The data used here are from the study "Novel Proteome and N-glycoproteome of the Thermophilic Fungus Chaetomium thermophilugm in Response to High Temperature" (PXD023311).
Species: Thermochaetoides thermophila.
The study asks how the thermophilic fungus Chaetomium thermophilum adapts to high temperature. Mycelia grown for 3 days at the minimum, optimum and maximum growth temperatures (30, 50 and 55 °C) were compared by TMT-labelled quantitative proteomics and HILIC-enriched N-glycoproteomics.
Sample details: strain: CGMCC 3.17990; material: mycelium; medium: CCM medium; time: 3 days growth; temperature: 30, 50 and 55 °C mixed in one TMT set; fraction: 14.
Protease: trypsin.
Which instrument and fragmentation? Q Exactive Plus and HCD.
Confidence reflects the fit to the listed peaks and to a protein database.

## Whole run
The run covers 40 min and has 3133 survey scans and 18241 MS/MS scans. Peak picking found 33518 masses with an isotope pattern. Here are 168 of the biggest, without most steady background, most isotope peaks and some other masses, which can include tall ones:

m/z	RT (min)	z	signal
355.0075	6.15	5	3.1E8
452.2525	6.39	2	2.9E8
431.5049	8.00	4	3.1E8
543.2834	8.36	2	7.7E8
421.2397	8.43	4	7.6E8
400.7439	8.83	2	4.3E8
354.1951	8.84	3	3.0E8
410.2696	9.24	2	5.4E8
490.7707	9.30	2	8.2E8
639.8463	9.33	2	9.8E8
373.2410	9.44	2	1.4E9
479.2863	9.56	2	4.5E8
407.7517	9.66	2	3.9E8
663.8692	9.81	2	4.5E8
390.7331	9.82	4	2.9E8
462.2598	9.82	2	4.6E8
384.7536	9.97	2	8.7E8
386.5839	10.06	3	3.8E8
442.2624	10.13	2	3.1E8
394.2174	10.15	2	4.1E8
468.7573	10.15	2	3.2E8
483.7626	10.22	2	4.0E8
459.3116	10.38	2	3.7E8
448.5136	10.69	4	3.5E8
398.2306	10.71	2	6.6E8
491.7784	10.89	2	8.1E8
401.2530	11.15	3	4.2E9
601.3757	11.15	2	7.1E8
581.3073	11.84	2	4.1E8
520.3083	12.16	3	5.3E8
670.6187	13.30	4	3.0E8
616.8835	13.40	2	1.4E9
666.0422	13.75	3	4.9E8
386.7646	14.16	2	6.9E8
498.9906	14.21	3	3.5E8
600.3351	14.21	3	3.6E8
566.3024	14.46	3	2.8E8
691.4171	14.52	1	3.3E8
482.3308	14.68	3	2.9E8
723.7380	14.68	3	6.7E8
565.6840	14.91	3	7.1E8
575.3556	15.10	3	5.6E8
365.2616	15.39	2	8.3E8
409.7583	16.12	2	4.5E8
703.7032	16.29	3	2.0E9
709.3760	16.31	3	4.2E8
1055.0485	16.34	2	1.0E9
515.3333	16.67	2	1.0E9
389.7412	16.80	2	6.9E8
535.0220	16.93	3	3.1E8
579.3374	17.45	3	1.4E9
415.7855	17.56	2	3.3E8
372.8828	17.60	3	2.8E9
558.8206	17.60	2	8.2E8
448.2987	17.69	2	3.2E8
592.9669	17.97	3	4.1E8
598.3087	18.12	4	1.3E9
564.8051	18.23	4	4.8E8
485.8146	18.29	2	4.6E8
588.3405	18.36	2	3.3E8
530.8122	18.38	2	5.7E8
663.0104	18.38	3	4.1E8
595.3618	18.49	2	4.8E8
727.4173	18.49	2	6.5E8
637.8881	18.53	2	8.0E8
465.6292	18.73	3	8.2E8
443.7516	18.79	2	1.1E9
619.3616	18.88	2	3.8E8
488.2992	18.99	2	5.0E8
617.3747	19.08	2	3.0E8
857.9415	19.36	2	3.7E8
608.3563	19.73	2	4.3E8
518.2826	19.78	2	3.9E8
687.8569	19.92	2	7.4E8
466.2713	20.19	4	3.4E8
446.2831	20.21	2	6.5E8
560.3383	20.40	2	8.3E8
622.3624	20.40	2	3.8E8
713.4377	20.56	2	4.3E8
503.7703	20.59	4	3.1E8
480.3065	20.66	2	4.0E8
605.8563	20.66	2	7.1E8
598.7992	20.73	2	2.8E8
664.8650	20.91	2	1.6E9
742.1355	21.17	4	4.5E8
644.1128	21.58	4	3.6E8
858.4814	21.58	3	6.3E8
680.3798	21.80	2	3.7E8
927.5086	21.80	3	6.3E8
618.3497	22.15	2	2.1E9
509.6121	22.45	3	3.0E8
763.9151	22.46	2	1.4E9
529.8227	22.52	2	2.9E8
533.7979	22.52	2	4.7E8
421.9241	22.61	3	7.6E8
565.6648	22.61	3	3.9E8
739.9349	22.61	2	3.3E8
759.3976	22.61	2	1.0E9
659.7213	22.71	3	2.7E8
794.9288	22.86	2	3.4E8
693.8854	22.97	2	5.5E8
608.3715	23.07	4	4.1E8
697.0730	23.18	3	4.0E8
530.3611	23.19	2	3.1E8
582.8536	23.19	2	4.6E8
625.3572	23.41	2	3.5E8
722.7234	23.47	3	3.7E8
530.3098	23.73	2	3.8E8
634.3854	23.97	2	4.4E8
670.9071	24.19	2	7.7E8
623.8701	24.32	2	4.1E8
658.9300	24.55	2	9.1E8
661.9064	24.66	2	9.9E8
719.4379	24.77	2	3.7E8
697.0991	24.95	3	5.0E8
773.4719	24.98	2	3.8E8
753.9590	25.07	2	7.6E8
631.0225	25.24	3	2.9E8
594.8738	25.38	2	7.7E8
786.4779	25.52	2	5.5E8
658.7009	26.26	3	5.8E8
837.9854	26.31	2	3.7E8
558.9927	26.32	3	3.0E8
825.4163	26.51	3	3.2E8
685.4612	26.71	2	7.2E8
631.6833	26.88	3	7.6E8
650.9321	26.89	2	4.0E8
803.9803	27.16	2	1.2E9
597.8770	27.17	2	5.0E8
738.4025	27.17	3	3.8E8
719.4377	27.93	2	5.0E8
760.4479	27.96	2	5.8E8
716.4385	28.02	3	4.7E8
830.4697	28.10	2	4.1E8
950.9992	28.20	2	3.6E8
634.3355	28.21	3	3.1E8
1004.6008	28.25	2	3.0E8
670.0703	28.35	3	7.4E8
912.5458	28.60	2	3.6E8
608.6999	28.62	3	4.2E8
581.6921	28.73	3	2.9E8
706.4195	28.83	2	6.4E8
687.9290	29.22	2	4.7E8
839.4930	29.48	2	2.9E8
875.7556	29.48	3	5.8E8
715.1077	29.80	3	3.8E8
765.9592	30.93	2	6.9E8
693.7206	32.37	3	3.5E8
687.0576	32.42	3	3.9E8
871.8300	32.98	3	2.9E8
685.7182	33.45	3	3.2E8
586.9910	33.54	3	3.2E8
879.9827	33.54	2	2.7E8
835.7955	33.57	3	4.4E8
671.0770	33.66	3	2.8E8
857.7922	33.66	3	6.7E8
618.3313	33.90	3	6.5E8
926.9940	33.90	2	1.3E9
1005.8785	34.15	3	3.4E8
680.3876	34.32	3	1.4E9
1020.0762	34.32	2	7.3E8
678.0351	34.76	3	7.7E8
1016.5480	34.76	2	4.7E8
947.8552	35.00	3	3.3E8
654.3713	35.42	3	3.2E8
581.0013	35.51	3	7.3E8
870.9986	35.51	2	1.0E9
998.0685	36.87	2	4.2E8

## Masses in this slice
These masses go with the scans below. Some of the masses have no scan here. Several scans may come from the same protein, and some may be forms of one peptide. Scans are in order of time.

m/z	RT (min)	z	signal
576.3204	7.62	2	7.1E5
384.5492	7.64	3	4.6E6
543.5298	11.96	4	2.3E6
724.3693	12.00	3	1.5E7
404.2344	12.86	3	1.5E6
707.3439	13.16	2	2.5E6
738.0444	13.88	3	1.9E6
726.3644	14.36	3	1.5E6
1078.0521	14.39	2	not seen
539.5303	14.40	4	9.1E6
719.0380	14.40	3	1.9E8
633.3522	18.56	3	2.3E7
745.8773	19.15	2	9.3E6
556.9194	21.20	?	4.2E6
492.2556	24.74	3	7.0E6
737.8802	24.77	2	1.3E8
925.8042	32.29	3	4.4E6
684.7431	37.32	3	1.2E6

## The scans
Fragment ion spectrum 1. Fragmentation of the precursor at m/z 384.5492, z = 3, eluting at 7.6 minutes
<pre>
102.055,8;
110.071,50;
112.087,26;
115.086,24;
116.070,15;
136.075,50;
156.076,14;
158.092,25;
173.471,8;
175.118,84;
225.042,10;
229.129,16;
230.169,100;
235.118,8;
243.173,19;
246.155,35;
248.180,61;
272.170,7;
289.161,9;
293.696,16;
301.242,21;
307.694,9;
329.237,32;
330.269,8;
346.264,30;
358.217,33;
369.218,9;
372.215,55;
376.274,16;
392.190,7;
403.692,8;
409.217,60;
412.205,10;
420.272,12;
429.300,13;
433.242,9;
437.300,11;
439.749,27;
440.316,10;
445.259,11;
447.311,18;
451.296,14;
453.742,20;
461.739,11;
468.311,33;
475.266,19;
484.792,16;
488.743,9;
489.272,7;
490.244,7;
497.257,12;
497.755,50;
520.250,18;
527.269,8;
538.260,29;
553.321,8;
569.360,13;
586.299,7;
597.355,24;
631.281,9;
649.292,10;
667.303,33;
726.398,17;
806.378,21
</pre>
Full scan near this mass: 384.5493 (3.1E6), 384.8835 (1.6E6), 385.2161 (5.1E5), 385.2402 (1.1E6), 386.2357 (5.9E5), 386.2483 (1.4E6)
Fragment annotation: 175.118: y1, 246.155: y2, 409.217: y3, 538.260: y4, 667.303: y5, 412.205: y6++, 329.237: b1, 243.173: b2++, 307.694: b3++, 372.215: b4++, 453.742: b5++, 158.092: y1-NH3, 229.129: y2-NH3, 392.190: y3-NH3, 520.250: y4-H2O, 649.292: y5-H2O, 806.378: y6-NH3, 403.692: y6-NH3++, 468.311: b2-NH3, 597.355: b3-NH3, 726.398: b4-NH3, 301.242: a1, 102.055: E immonium, 112.087: R-NH3 immonium, 136.075: Y immonium, 230.169: tag ion
ID: [+229.1629]-VREEYAR
Certainty: near certain
Protein: Dienelactone hydrolase domain-containing protein (CTHT_0013300, G0S1E4, Chaetomium thermophilum)

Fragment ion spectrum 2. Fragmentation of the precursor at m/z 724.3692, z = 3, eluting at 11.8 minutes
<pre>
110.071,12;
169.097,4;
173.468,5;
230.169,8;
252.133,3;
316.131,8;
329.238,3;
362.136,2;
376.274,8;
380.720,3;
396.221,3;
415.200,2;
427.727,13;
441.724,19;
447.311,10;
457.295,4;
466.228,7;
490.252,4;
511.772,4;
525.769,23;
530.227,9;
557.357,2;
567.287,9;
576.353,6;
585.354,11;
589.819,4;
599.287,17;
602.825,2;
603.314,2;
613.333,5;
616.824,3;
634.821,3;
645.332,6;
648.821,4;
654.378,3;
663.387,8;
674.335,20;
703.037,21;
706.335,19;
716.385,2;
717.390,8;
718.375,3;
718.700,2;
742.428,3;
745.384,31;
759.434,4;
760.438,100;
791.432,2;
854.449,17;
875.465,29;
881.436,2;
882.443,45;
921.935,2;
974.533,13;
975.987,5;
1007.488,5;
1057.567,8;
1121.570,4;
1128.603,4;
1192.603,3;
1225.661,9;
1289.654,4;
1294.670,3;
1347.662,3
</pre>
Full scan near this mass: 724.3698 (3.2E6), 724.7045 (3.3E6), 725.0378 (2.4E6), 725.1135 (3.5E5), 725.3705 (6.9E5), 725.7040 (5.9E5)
Fragment annotation: 376.274: y1, 447.311: y2, 576.353: y3, 663.387: y4, 760.438: y5, 380.720: y5++, 875.465: y6, 974.533: y7, 1121.570: y8, 1192.603: y9, 1289.654: y10, 645.332: y10++, 921.935: y15++, 329.238: b1, 457.295: b3, 585.354: b4, 745.384: b5, 882.443: b6, 441.724: b6++, 490.252: b7++, 525.769: b8++, 599.287: b9++, 648.821: b10++, 706.335: b11++, 742.428: y5-H2O, 1057.567: y8-CH4SO, 1128.603: y9-CH4SO, 1225.661: y10-CH4SO, 613.333: y10-CH4SO++, 1347.662: b11-CH4SO, 557.357: a4, 717.390: a5, 854.449: a6, 703.037: p-CH4SO+++, 718.700: p-NH3+++, 169.097: internal PA, 316.131: internal PAM[+15.9949], 362.136: internal M[+15.9949]VD, 415.200: internal PAM[+15.9949]V, 530.227: internal PAM[+15.9949]VD, 110.071: H immonium, 230.169: tag ion
ID: [+229.1629]-VGAQC[+57.0215]HPAM[+15.9949]VDPSEAK[+229.1629]
Certainty: near certain
Protein: Dienelactone hydrolase domain-containing protein (CTHT_0013300, G0S1E4, Chaetomium thermophilum)

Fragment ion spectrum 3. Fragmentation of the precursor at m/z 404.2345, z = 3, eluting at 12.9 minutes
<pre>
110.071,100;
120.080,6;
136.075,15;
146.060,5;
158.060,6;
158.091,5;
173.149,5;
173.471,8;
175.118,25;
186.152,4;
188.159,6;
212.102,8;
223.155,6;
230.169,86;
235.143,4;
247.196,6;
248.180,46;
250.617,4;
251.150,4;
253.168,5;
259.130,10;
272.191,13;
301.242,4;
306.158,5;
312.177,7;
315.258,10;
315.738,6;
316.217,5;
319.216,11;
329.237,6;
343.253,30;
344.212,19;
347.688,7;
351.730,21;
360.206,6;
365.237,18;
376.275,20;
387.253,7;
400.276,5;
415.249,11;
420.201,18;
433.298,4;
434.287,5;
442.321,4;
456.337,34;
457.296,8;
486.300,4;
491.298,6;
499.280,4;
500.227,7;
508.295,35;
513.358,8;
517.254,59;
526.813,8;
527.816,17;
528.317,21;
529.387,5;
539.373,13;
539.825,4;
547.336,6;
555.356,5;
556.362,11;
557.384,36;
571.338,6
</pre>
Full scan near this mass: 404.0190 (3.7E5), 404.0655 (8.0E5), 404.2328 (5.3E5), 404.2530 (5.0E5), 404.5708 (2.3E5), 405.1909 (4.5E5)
Fragment annotation: 175.118: y1, 306.158: y2, 420.201: y3, 517.254: y4, 259.130: y4++, 343.253: b1, 456.337: b2, 557.384: b3, 158.091: y1-NH3, 500.227: y4-NH3, 250.617: y4-NH3++, 539.373: b3-H2O, 315.258: a1, 529.387: a3, 212.102: internal PN, 110.071: H immonium, 230.169: tag ion
ID: [+229.1629]-ILTHPNMR
Certainty: near certain
Protein: Fructose-1,6-bisphosphatase (CTHT_0042460, G0SAJ0, Chaetomium thermophilum)

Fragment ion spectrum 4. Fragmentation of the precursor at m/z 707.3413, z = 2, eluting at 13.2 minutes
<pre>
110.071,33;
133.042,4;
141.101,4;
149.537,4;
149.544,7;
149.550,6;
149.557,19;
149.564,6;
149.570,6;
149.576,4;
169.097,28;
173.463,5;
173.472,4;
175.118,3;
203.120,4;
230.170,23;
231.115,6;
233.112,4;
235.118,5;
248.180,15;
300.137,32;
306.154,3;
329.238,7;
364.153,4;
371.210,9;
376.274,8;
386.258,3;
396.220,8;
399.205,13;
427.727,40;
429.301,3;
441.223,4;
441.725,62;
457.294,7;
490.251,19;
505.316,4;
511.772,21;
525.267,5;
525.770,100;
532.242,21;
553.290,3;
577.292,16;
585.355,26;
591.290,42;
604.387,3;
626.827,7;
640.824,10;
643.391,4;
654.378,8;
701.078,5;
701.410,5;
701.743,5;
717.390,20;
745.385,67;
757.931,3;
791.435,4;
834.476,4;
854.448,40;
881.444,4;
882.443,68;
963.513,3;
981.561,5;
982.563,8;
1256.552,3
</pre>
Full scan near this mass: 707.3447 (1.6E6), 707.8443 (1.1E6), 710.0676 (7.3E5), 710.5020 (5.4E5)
Against scan 2, this peptide measures about 757.42 Da lighter. The peaks in common include that scan's b1, b3, b4, b5, b6, b6++, b7++ and b8++. Moved by the same mass: scan 2's y8 to 364.153 (y3 here), y10 to 532.242 (y5 here).
Fragment annotation: 233.112: y2, 364.153: y3, 532.242: y5, 329.238: b1, 386.258: b2, 457.294: b3, 585.355: b4, 745.385: b5, 882.443: b6, 441.725: b6++, 490.251: b7++, 525.770: b8++, 591.290: b9++, 640.824: b10++, 429.301: a3, 717.390: a5, 854.448: a6, 141.101: internal PA-CO, 169.097: internal PA, 203.120: internal MV-CO, 231.115: internal MV, 235.118: internal HP, 300.137: internal PAM, 306.154: internal HPA, 399.205: internal PAMV, 110.071: H immonium, 133.042: C(cam) immonium, 230.170: tag ion
ID: [+229.1629]-VGAQC[+57.0215]HPAMVD
Certainty: near certain
Protein: Dienelactone hydrolase domain-containing protein (CTHT_0013300, G0S1E4, Chaetomium thermophilum)

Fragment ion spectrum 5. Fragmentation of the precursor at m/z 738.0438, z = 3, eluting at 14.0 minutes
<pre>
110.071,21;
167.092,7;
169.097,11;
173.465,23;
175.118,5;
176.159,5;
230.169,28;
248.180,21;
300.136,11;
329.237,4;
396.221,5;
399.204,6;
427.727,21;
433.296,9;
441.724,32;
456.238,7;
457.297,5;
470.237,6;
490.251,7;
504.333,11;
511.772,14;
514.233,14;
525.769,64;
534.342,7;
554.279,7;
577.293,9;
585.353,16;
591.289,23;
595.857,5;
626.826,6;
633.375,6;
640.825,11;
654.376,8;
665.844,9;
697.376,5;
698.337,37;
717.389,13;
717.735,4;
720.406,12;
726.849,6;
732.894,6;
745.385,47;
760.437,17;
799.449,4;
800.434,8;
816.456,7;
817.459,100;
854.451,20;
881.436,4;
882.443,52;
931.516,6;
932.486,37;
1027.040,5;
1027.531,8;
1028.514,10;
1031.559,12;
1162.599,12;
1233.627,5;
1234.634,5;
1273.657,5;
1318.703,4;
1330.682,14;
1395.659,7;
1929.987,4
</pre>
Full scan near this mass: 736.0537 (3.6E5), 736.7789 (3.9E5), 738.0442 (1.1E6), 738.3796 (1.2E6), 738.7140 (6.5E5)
Fragment annotation: 633.375: y3, 720.406: y4, 817.459: y5, 932.486: y6, 1031.559: y7, 1162.599: y8, 1233.627: y9, 1330.682: y10, 665.844: y10++, 329.237: b1, 457.297: b3, 585.353: b4, 745.385: b5, 882.443: b6, 441.724: b6++, 490.251: b7++, 525.769: b8++, 591.289: b9++, 640.825: b10++, 1395.659: b11, 698.337: b11++, 799.449: y5-H2O, 800.434: y5-NH3, 717.389: a5, 854.451: a6, 169.097: internal PA, 300.136: internal PAM, 399.204: internal PAMV, 514.233: internal PAMVD, 110.071: H immonium, 230.169: tag ion, 1234.634: y9 isotope
ID: [+229.1629]-VGAQC[+57.0215]HPAMVDPSE[+57.0215]AK[+229.1629]
Certainty: toss-up
Protein: Dienelactone hydrolase domain-containing protein (CTHT_0013300, G0S1E4, Chaetomium thermophilum), if the peptide is right

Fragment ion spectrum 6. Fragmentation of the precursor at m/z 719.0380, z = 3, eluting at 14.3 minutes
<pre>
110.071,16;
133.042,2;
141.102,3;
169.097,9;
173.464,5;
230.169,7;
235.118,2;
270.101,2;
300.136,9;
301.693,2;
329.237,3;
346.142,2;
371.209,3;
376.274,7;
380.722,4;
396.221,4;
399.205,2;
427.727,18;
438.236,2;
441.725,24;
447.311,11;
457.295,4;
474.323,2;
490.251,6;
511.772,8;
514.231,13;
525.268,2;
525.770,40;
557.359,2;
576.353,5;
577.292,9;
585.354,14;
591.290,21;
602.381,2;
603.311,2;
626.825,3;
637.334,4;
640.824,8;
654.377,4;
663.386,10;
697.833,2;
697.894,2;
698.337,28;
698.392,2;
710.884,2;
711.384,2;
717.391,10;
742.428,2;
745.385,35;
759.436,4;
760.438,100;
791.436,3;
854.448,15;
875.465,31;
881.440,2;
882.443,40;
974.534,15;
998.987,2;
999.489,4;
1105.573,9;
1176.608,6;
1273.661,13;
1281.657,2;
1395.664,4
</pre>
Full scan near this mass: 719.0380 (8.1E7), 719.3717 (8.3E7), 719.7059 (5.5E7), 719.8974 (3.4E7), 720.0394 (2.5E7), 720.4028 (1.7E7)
Compared with scan 2, this peptide measures about 15.99 Da lighter. The peaks in common include that scan's y1, y2, y3, y4, y5, y5++, y6 and y7. Moved by the same mass, divided by the ion's charge: scan 2's b9++ to 591.290, b10++ to 640.824, b11++ to 698.337, y8 to 1105.573, y9 to 1176.608.
Fragment annotation: 376.274: y1, 447.311: y2, 576.353: y3, 663.386: y4, 760.438: y5, 380.722: y5++, 875.465: y6, 438.236: y6++, 974.534: y7, 1105.573: y8, 1176.608: y9, 1273.661: y10, 637.334: y10++, 329.237: b1, 457.295: b3, 585.354: b4, 745.385: b5, 882.443: b6, 441.725: b6++, 490.251: b7++, 525.770: b8++, 591.290: b9++, 640.824: b10++, 1395.664: b11, 698.337: b11++, 742.428: y5-H2O, 557.359: a4, 717.391: a5, 854.448: a6, 141.102: internal PA-CO, 169.097: internal PA, 235.118: internal HP, 300.136: internal PAM, 346.142: internal MVD, 399.205: internal PAMV, 514.231: internal PAMVD, 110.071: H immonium, 133.042: C(cam) immonium, 230.169: tag ion
ID: [+229.1629]-VGAQC[+57.0215]HPAMVDPSEAK[+229.1629]
Certainty: near certain
Protein: Dienelactone hydrolase domain-containing protein (CTHT_0013300, G0S1E4, Chaetomium thermophilum)

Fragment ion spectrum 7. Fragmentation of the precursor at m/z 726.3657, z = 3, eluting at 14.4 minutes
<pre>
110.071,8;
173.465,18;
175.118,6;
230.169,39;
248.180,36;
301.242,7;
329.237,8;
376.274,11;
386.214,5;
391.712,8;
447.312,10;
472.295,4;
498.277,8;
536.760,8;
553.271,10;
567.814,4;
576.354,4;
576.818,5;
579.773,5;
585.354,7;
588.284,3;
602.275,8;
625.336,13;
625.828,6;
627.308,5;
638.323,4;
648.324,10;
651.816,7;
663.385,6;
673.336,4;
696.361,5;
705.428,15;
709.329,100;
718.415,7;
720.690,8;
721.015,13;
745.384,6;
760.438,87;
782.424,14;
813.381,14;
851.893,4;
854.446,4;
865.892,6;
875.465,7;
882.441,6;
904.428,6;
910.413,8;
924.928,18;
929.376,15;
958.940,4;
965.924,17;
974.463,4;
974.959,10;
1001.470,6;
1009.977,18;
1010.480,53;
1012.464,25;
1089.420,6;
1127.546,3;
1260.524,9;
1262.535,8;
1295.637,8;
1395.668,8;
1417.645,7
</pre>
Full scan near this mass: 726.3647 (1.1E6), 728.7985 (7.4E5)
Fragment annotation: no ion series assigned
ID: not identified

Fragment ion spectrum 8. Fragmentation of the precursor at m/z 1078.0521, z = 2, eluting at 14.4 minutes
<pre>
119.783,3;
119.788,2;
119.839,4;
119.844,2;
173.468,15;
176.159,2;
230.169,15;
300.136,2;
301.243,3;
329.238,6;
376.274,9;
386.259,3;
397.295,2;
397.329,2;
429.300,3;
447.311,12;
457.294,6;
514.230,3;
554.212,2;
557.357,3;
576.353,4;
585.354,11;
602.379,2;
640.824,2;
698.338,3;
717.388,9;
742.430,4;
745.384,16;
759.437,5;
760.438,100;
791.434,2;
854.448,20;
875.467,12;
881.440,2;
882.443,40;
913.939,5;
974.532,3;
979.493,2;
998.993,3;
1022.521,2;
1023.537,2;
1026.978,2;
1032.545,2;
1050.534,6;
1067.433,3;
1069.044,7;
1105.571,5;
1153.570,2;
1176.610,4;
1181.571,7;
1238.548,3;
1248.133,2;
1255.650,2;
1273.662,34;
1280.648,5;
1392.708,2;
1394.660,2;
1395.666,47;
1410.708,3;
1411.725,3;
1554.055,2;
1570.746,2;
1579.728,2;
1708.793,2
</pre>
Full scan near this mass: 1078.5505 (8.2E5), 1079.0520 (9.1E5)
The same neutral mass as scan 6, at another charge and at about the same time. Recurring here: that scan's y2, y3, y5, y6, y7, y8, y9 and y10.
Fragment annotation: 376.274: y1, 447.311: y2, 576.353: y3, 760.438: y5, 875.467: y6, 974.532: y7, 1105.571: y8, 1176.610: y9, 1273.662: y10, 1410.708: y11, 1570.746: y12, 913.939: y15++, 329.238: b1, 386.259: b2, 457.294: b3, 585.354: b4, 745.384: b5, 882.443: b6, 979.493: b7, 1050.534: b8, 1181.571: b9, 1280.648: b10, 640.824: b10++, 1395.666: b11, 698.338: b11++, 1708.793: b14, 742.430: y5-H2O, 1255.650: y10-H2O, 1392.708: y11-H2O, 301.243: a1, 429.300: a3, 557.357: a4, 717.388: a5, 854.448: a6, 1153.570: a9, 1069.044: p-H2O++, 300.136: internal PAM, 514.230: internal PAMVD, 230.169: tag ion
ID: [+229.1629]-VGAQC[+57.0215]HPAMVDPSEAK[+229.1629]
Certainty: near certain
Protein: Dienelactone hydrolase domain-containing protein (CTHT_0013300, G0S1E4, Chaetomium thermophilum)

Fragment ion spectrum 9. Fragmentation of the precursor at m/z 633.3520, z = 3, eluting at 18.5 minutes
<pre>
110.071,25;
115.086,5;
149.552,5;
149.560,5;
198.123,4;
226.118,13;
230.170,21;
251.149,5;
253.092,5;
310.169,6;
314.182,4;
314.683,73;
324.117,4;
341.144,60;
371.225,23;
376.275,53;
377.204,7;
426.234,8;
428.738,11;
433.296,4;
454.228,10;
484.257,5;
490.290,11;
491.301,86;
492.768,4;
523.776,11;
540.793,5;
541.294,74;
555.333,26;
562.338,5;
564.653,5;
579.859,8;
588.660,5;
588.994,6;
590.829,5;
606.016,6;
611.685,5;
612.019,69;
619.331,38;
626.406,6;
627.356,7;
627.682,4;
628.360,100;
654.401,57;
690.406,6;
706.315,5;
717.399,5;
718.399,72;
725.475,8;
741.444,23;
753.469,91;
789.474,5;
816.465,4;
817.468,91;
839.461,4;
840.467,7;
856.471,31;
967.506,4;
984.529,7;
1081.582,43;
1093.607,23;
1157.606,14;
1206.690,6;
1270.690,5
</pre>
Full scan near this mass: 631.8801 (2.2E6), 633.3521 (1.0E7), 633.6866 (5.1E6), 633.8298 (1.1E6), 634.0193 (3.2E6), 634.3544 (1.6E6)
Fragment annotation: 376.275: y1, 491.301: y2, 628.360: y3, 314.683: y3++, 741.444: y4, 371.225: y4++, 856.471: y5, 428.738: y5++, 984.529: y6, 492.768: y6++, 1081.582: y7, 541.294: y7++, 590.829: y8++, 377.204: b1, 490.290: b2, 619.331: b3, 718.399: b4, 817.468: b5, 1157.606: b8, 1270.690: b9, 967.506: y6-NH3, 484.257: y6-NH3++, 555.333: b3-CH4SO, 654.401: b4-CH4SO, 753.469: b5-CH4SO, 1093.607: b8-CH4SO, 1206.690: b9-CH4SO, 690.406: a4, 789.474: a5, 612.019: p-CH4SO+++, 627.682: p-NH3+++, 198.123: internal PQ-CO, 226.118: internal PQ, 251.149: internal IH, 253.092: internal HD, 341.144: internal PQD, 454.228: internal PQDI, 706.315: internal PQDIHD, 110.071: H immonium, 230.170: tag ion
ID: [+229.1629]-M[+15.9949]LEVVPQDIHDK[+229.1629]
Certainty: near certain
Protein: Fructose-1,6-bisphosphatase (CTHT_0042460, G0SAJ0, Chaetomium thermophilum)

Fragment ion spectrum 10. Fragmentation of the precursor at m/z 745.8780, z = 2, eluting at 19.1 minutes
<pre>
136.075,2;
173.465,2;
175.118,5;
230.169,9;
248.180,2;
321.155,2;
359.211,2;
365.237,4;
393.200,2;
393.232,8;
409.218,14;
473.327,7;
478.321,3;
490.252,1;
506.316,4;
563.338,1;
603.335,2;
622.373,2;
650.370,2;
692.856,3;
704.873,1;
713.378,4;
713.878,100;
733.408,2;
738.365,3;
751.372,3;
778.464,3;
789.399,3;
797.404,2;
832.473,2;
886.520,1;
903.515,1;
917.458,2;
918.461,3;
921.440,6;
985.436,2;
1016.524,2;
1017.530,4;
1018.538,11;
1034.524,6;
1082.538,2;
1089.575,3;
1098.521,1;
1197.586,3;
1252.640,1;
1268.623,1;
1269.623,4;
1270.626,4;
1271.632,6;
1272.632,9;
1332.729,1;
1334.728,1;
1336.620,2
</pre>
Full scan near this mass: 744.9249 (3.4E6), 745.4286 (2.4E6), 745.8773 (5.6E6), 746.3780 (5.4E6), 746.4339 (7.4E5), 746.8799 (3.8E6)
Fragment annotation: 175.118: y1, 409.218: y3, 985.436: y9, 1098.521: y10, 393.232: b1, 506.316: b2, 563.338: b3, 650.370: b4, 797.404: b5, 1082.538: b8, 321.155: y2-NH3, 921.440: y9-CH4SO, 1034.524: y10-CH4SO, 733.408: b5-CH4SO, 832.473: b6-CH4SO, 903.515: b7-CH4SO, 1018.538: b8-CH4SO, 1089.575: b9-CH4SO, 1252.640: b10-CH4SO, 365.237: a1, 478.321: a2, 622.373: a4, 713.878: p-CH4SO++, 136.075: Y immonium, 230.169: tag ion
ID: [+229.1629]-YIGSM[+15.9949]VADAYR
Certainty: near certain
Protein: Fructose-1,6-bisphosphatase (CTHT_0042460, G0SAJ0, Chaetomium thermophilum)
Likely also present: [+229.1629]-EMIADQVPK[+229.1629], 2+, precursor 744.93. Ions: 473.327: y2, 490.252: b2, 603.335: b3, 789.399: b5, 886.520: y6, 917.458: b6, 1016.524: b7

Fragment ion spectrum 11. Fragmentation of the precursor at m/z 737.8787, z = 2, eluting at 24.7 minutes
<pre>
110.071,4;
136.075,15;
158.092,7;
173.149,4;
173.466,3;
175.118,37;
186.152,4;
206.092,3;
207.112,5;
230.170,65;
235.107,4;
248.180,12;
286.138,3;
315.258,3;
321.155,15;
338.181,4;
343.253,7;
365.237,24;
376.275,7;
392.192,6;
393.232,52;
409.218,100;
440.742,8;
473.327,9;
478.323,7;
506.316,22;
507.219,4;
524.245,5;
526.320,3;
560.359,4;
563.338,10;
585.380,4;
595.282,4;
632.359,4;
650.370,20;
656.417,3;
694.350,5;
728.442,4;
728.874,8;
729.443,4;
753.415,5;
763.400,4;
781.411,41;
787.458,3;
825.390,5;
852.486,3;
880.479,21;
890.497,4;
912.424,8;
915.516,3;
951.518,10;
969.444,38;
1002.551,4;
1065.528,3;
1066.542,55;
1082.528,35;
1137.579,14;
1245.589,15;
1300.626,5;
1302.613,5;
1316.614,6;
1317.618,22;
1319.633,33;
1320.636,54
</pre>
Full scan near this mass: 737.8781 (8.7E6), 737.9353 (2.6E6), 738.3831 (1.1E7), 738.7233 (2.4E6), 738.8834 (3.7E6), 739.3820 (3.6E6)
Against scan 10, this peptide measures about 16.00 Da lighter. Recurring here: scan 10's b1, b2, b3, b4, y1 and y3. Moved by the same mass: scan 10's b5 to 781.411, b8 to 1066.542, y9 to 969.444, y10 to 1082.528.
Fragment annotation: 175.118: y1, 338.181: y2, 409.218: y3, 524.245: y4, 595.282: y5, 694.350: y6, 825.390: y7, 912.424: y8, 969.444: y9, 1082.528: y10, 393.232: b1, 506.316: b2, 563.338: b3, 650.370: b4, 781.411: b5, 880.479: b6, 951.518: b7, 1066.542: b8, 1137.579: b9, 158.092: y1-NH3, 321.155: y2-NH3, 392.192: y3-NH3, 507.219: y4-NH3, 632.359: b4-H2O, 763.400: b5-H2O, 365.237: a1, 478.323: a2, 753.415: a5, 852.486: a6, 728.874: p-H2O++, 207.112: internal AY-CO, 235.107: internal AY, 286.138: internal VAD, 136.075: Y immonium, 230.170: tag ion
ID: [+229.1629]-YIGSMVADAYR
Certainty: near certain
Protein: Fructose-1,6-bisphosphatase (CTHT_0042460, G0SAJ0, Chaetomium thermophilum)

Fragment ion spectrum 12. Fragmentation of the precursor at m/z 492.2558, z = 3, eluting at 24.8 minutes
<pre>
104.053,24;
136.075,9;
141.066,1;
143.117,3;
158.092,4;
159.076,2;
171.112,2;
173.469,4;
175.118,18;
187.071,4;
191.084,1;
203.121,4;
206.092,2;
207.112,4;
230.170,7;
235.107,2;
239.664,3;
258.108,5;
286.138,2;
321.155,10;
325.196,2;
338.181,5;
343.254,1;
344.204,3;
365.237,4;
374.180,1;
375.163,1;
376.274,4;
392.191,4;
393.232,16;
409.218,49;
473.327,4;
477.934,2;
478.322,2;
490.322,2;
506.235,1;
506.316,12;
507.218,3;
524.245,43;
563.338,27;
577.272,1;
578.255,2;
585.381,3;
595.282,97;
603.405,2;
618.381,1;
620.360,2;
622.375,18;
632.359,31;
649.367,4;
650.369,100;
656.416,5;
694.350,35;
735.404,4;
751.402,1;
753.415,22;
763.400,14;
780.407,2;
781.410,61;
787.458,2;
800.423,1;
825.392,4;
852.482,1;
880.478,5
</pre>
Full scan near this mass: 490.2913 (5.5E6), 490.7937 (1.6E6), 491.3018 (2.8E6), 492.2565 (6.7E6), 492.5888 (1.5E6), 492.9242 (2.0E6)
Same neutral mass as scan 11, at another charge and at about the same time. Shared peaks include scan 11's b6, y1, y2, y3, y4, y5, y6 and y7.
Fragment annotation: 175.118: y1, 338.181: y2, 409.218: y3, 524.245: y4, 595.282: y5, 694.350: y6, 825.392: y7, 393.232: b1, 506.316: b2, 563.338: b3, 650.369: b4, 781.410: b5, 880.478: b6, 158.092: y1-NH3, 321.155: y2-NH3, 392.191: y3-NH3, 506.235: y4-H2O, 507.218: y4-NH3, 577.272: y5-H2O, 578.255: y5-NH3, 632.359: b4-H2O, 763.400: b5-H2O, 365.237: a1, 478.322: a2, 622.375: a4, 753.415: a5, 852.482: a6, 143.117: internal IG-CO, 159.076: internal AD-CO, 171.112: internal IG, 187.071: internal AD, 207.112: internal AY-CO, 235.107: internal AY, 258.108: internal ADA, 286.138: internal VAD, 104.053: M immonium, 136.075: Y immonium, 230.170: tag ion
ID: [+229.1629]-YIGSMVADAYR
Certainty: near certain
Protein: Fructose-1,6-bisphosphatase (CTHT_0042460, G0SAJ0, Chaetomium thermophilum)

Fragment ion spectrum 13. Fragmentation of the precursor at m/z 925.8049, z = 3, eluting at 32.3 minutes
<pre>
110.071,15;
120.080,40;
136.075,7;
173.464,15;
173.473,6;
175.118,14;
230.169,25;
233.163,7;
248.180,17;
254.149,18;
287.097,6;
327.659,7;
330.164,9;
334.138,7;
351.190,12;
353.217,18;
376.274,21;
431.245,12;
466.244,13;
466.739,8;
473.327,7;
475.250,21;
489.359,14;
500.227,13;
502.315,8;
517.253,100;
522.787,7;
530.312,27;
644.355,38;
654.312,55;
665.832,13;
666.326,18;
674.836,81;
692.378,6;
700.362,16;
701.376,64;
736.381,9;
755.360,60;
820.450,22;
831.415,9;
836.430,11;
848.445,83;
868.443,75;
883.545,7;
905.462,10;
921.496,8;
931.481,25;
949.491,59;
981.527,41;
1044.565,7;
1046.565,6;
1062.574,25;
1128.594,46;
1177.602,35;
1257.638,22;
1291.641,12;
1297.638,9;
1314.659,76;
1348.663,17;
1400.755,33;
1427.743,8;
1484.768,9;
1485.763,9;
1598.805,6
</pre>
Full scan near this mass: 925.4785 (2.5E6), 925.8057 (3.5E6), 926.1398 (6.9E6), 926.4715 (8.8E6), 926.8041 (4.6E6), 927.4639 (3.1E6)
Fragment annotation: 175.118: y1, 517.253: y4, 654.312: y5, 327.659: y5++, 755.360: y6, 868.443: y7, 981.527: y8, 1128.594: y9, 1257.638: y10, 1314.659: y11, 1427.743: y12, 1484.768: y13, 1598.805: y14, 431.245: b3, 530.312: b4, 644.355: b5, 701.376: b6, 848.445: b7, 949.491: b8, 1062.574: b9, 1177.602: b10, 1291.641: b11, 1348.663: b12, 500.227: y4-NH3, 1297.638: y11-NH3, 831.415: b7-NH3, 931.481: b8-H2O, 1044.565: b9-H2O, 502.315: a4, 820.450: a7, 921.496: a8, 287.097: internal DNG, 330.164: internal TLD, 334.138: internal GEF, 110.071: H immonium, 120.080: F immonium, 230.169: tag ion, 1485.763: y13 isotope
ID: [+229.1629]-GGSVNGFTLDNGLGEFILTHPNMR
Certainty: near certain
Protein: Fructose-1,6-bisphosphatase (CTHT_0042460, G0SAJ0, Chaetomium thermophilum)

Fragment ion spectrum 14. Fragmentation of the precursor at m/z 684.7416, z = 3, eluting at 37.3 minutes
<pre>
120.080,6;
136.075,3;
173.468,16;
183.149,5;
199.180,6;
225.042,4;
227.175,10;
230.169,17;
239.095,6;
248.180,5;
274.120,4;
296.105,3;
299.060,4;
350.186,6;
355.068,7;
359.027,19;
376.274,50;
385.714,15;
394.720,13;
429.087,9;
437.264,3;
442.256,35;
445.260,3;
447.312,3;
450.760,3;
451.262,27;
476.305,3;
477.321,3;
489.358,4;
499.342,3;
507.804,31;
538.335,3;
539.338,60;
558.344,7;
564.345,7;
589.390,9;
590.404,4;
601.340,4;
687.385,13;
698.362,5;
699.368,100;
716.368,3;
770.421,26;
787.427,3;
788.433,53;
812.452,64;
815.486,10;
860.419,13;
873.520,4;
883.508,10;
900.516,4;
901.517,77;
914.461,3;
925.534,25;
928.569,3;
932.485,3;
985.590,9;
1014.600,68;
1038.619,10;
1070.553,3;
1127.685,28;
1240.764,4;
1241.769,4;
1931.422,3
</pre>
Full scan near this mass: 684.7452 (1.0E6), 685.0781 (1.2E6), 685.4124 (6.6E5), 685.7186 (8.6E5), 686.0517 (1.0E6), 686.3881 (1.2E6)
Fragment annotation: 376.274: y1, 539.338: y2, 699.368: y3, 350.186: y3++, 812.452: y4, 925.534: y5, 1038.619: y6, 445.260: b2, 558.344: b3, 687.385: b4, 788.433: b5, 901.517: b6, 1014.600: b7, 1127.685: b8, 1240.764: b9, 770.421: b5-H2O, 883.508: b6-H2O, 873.520: a6, 199.180: internal IL-CO, 227.175: internal IL, 274.120: internal LC[+57.0215], 136.075: Y immonium, 230.169: tag ion, 1241.769: b9 isotope
ID: [+229.1629]-QSLETILLLLC[+57.0215]YK[+229.1629]
Certainty: near certain
Protein: Serine/threonine-protein phosphatase (CTHT_0053250, G0SDW6, Chaetomium thermophilum)

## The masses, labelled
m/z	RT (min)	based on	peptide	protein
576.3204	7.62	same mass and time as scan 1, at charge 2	[+229.1629]-VREEYAR	Dienelactone hydrolase domain-containing protein (G0S1E4)
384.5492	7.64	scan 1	[+229.1629]-VREEYAR	Dienelactone hydrolase domain-containing protein (G0S1E4)
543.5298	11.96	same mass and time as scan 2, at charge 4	[+229.1629]-VGAQC[+57.0215]HPAM[+15.9949]VDPSEAK[+229.1629]	Dienelactone hydrolase domain-containing protein (G0S1E4)
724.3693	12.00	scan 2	[+229.1629]-VGAQC[+57.0215]HPAM[+15.9949]VDPSEAK[+229.1629]	Dienelactone hydrolase domain-containing protein (G0S1E4)
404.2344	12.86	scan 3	[+229.1629]-ILTHPNMR	Fructose-1,6-bisphosphatase (G0SAJ0)
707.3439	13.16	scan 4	[+229.1629]-VGAQC[+57.0215]HPAMVD	Dienelactone hydrolase domain-containing protein (G0S1E4)
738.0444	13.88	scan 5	[+229.1629]-VGAQC[+57.0215]HPAMVDPSE[+57.0215]AK[+229.1629] (only a guess)	Dienelactone hydrolase domain-containing protein (G0S1E4), if the peptide is right
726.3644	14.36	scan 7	unknown	-
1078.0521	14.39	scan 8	[+229.1629]-VGAQC[+57.0215]HPAMVDPSEAK[+229.1629]	Dienelactone hydrolase domain-containing protein (G0S1E4)
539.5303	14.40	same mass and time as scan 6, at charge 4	[+229.1629]-VGAQC[+57.0215]HPAMVDPSEAK[+229.1629]	Dienelactone hydrolase domain-containing protein (G0S1E4)
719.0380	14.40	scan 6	[+229.1629]-VGAQC[+57.0215]HPAMVDPSEAK[+229.1629]	Dienelactone hydrolase domain-containing protein (G0S1E4)
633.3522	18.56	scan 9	[+229.1629]-M[+15.9949]LEVVPQDIHDK[+229.1629]	Fructose-1,6-bisphosphatase (G0SAJ0)
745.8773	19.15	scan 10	[+229.1629]-YIGSM[+15.9949]VADAYR	Fructose-1,6-bisphosphatase (G0SAJ0)
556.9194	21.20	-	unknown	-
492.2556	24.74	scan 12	[+229.1629]-YIGSMVADAYR	Fructose-1,6-bisphosphatase (G0SAJ0)
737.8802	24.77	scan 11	[+229.1629]-YIGSMVADAYR	Fructose-1,6-bisphosphatase (G0SAJ0)
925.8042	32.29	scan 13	[+229.1629]-GGSVNGFTLDNGLGEFILTHPNMR	Fructose-1,6-bisphosphatase (G0SAJ0)
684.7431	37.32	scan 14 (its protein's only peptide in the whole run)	[+229.1629]-QSLETILLLLC[+57.0215]YK[+229.1629]	Serine/threonine-protein phosphatase (G0SDW6) (rests on one peptide)

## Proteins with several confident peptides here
- Scans 1, 2, 4, 6 and 8: 3 peptides of Dienelactone hydrolase domain-containing protein (CTHT_0013300, G0S1E4, Chaetomium thermophilum). These scans cover residues 252-267 and 322-328 of its 347 residues. Scan 5 may belong here too.
- Scans 3, 9, 10, 11, 12 and 13: 4 peptides of Fructose-1,6-bisphosphatase (CTHT_0042460, G0SAJ0, Chaetomium thermophilum). These scans cover residues 189-212, 256-266 and 315-326 of its 354 residues.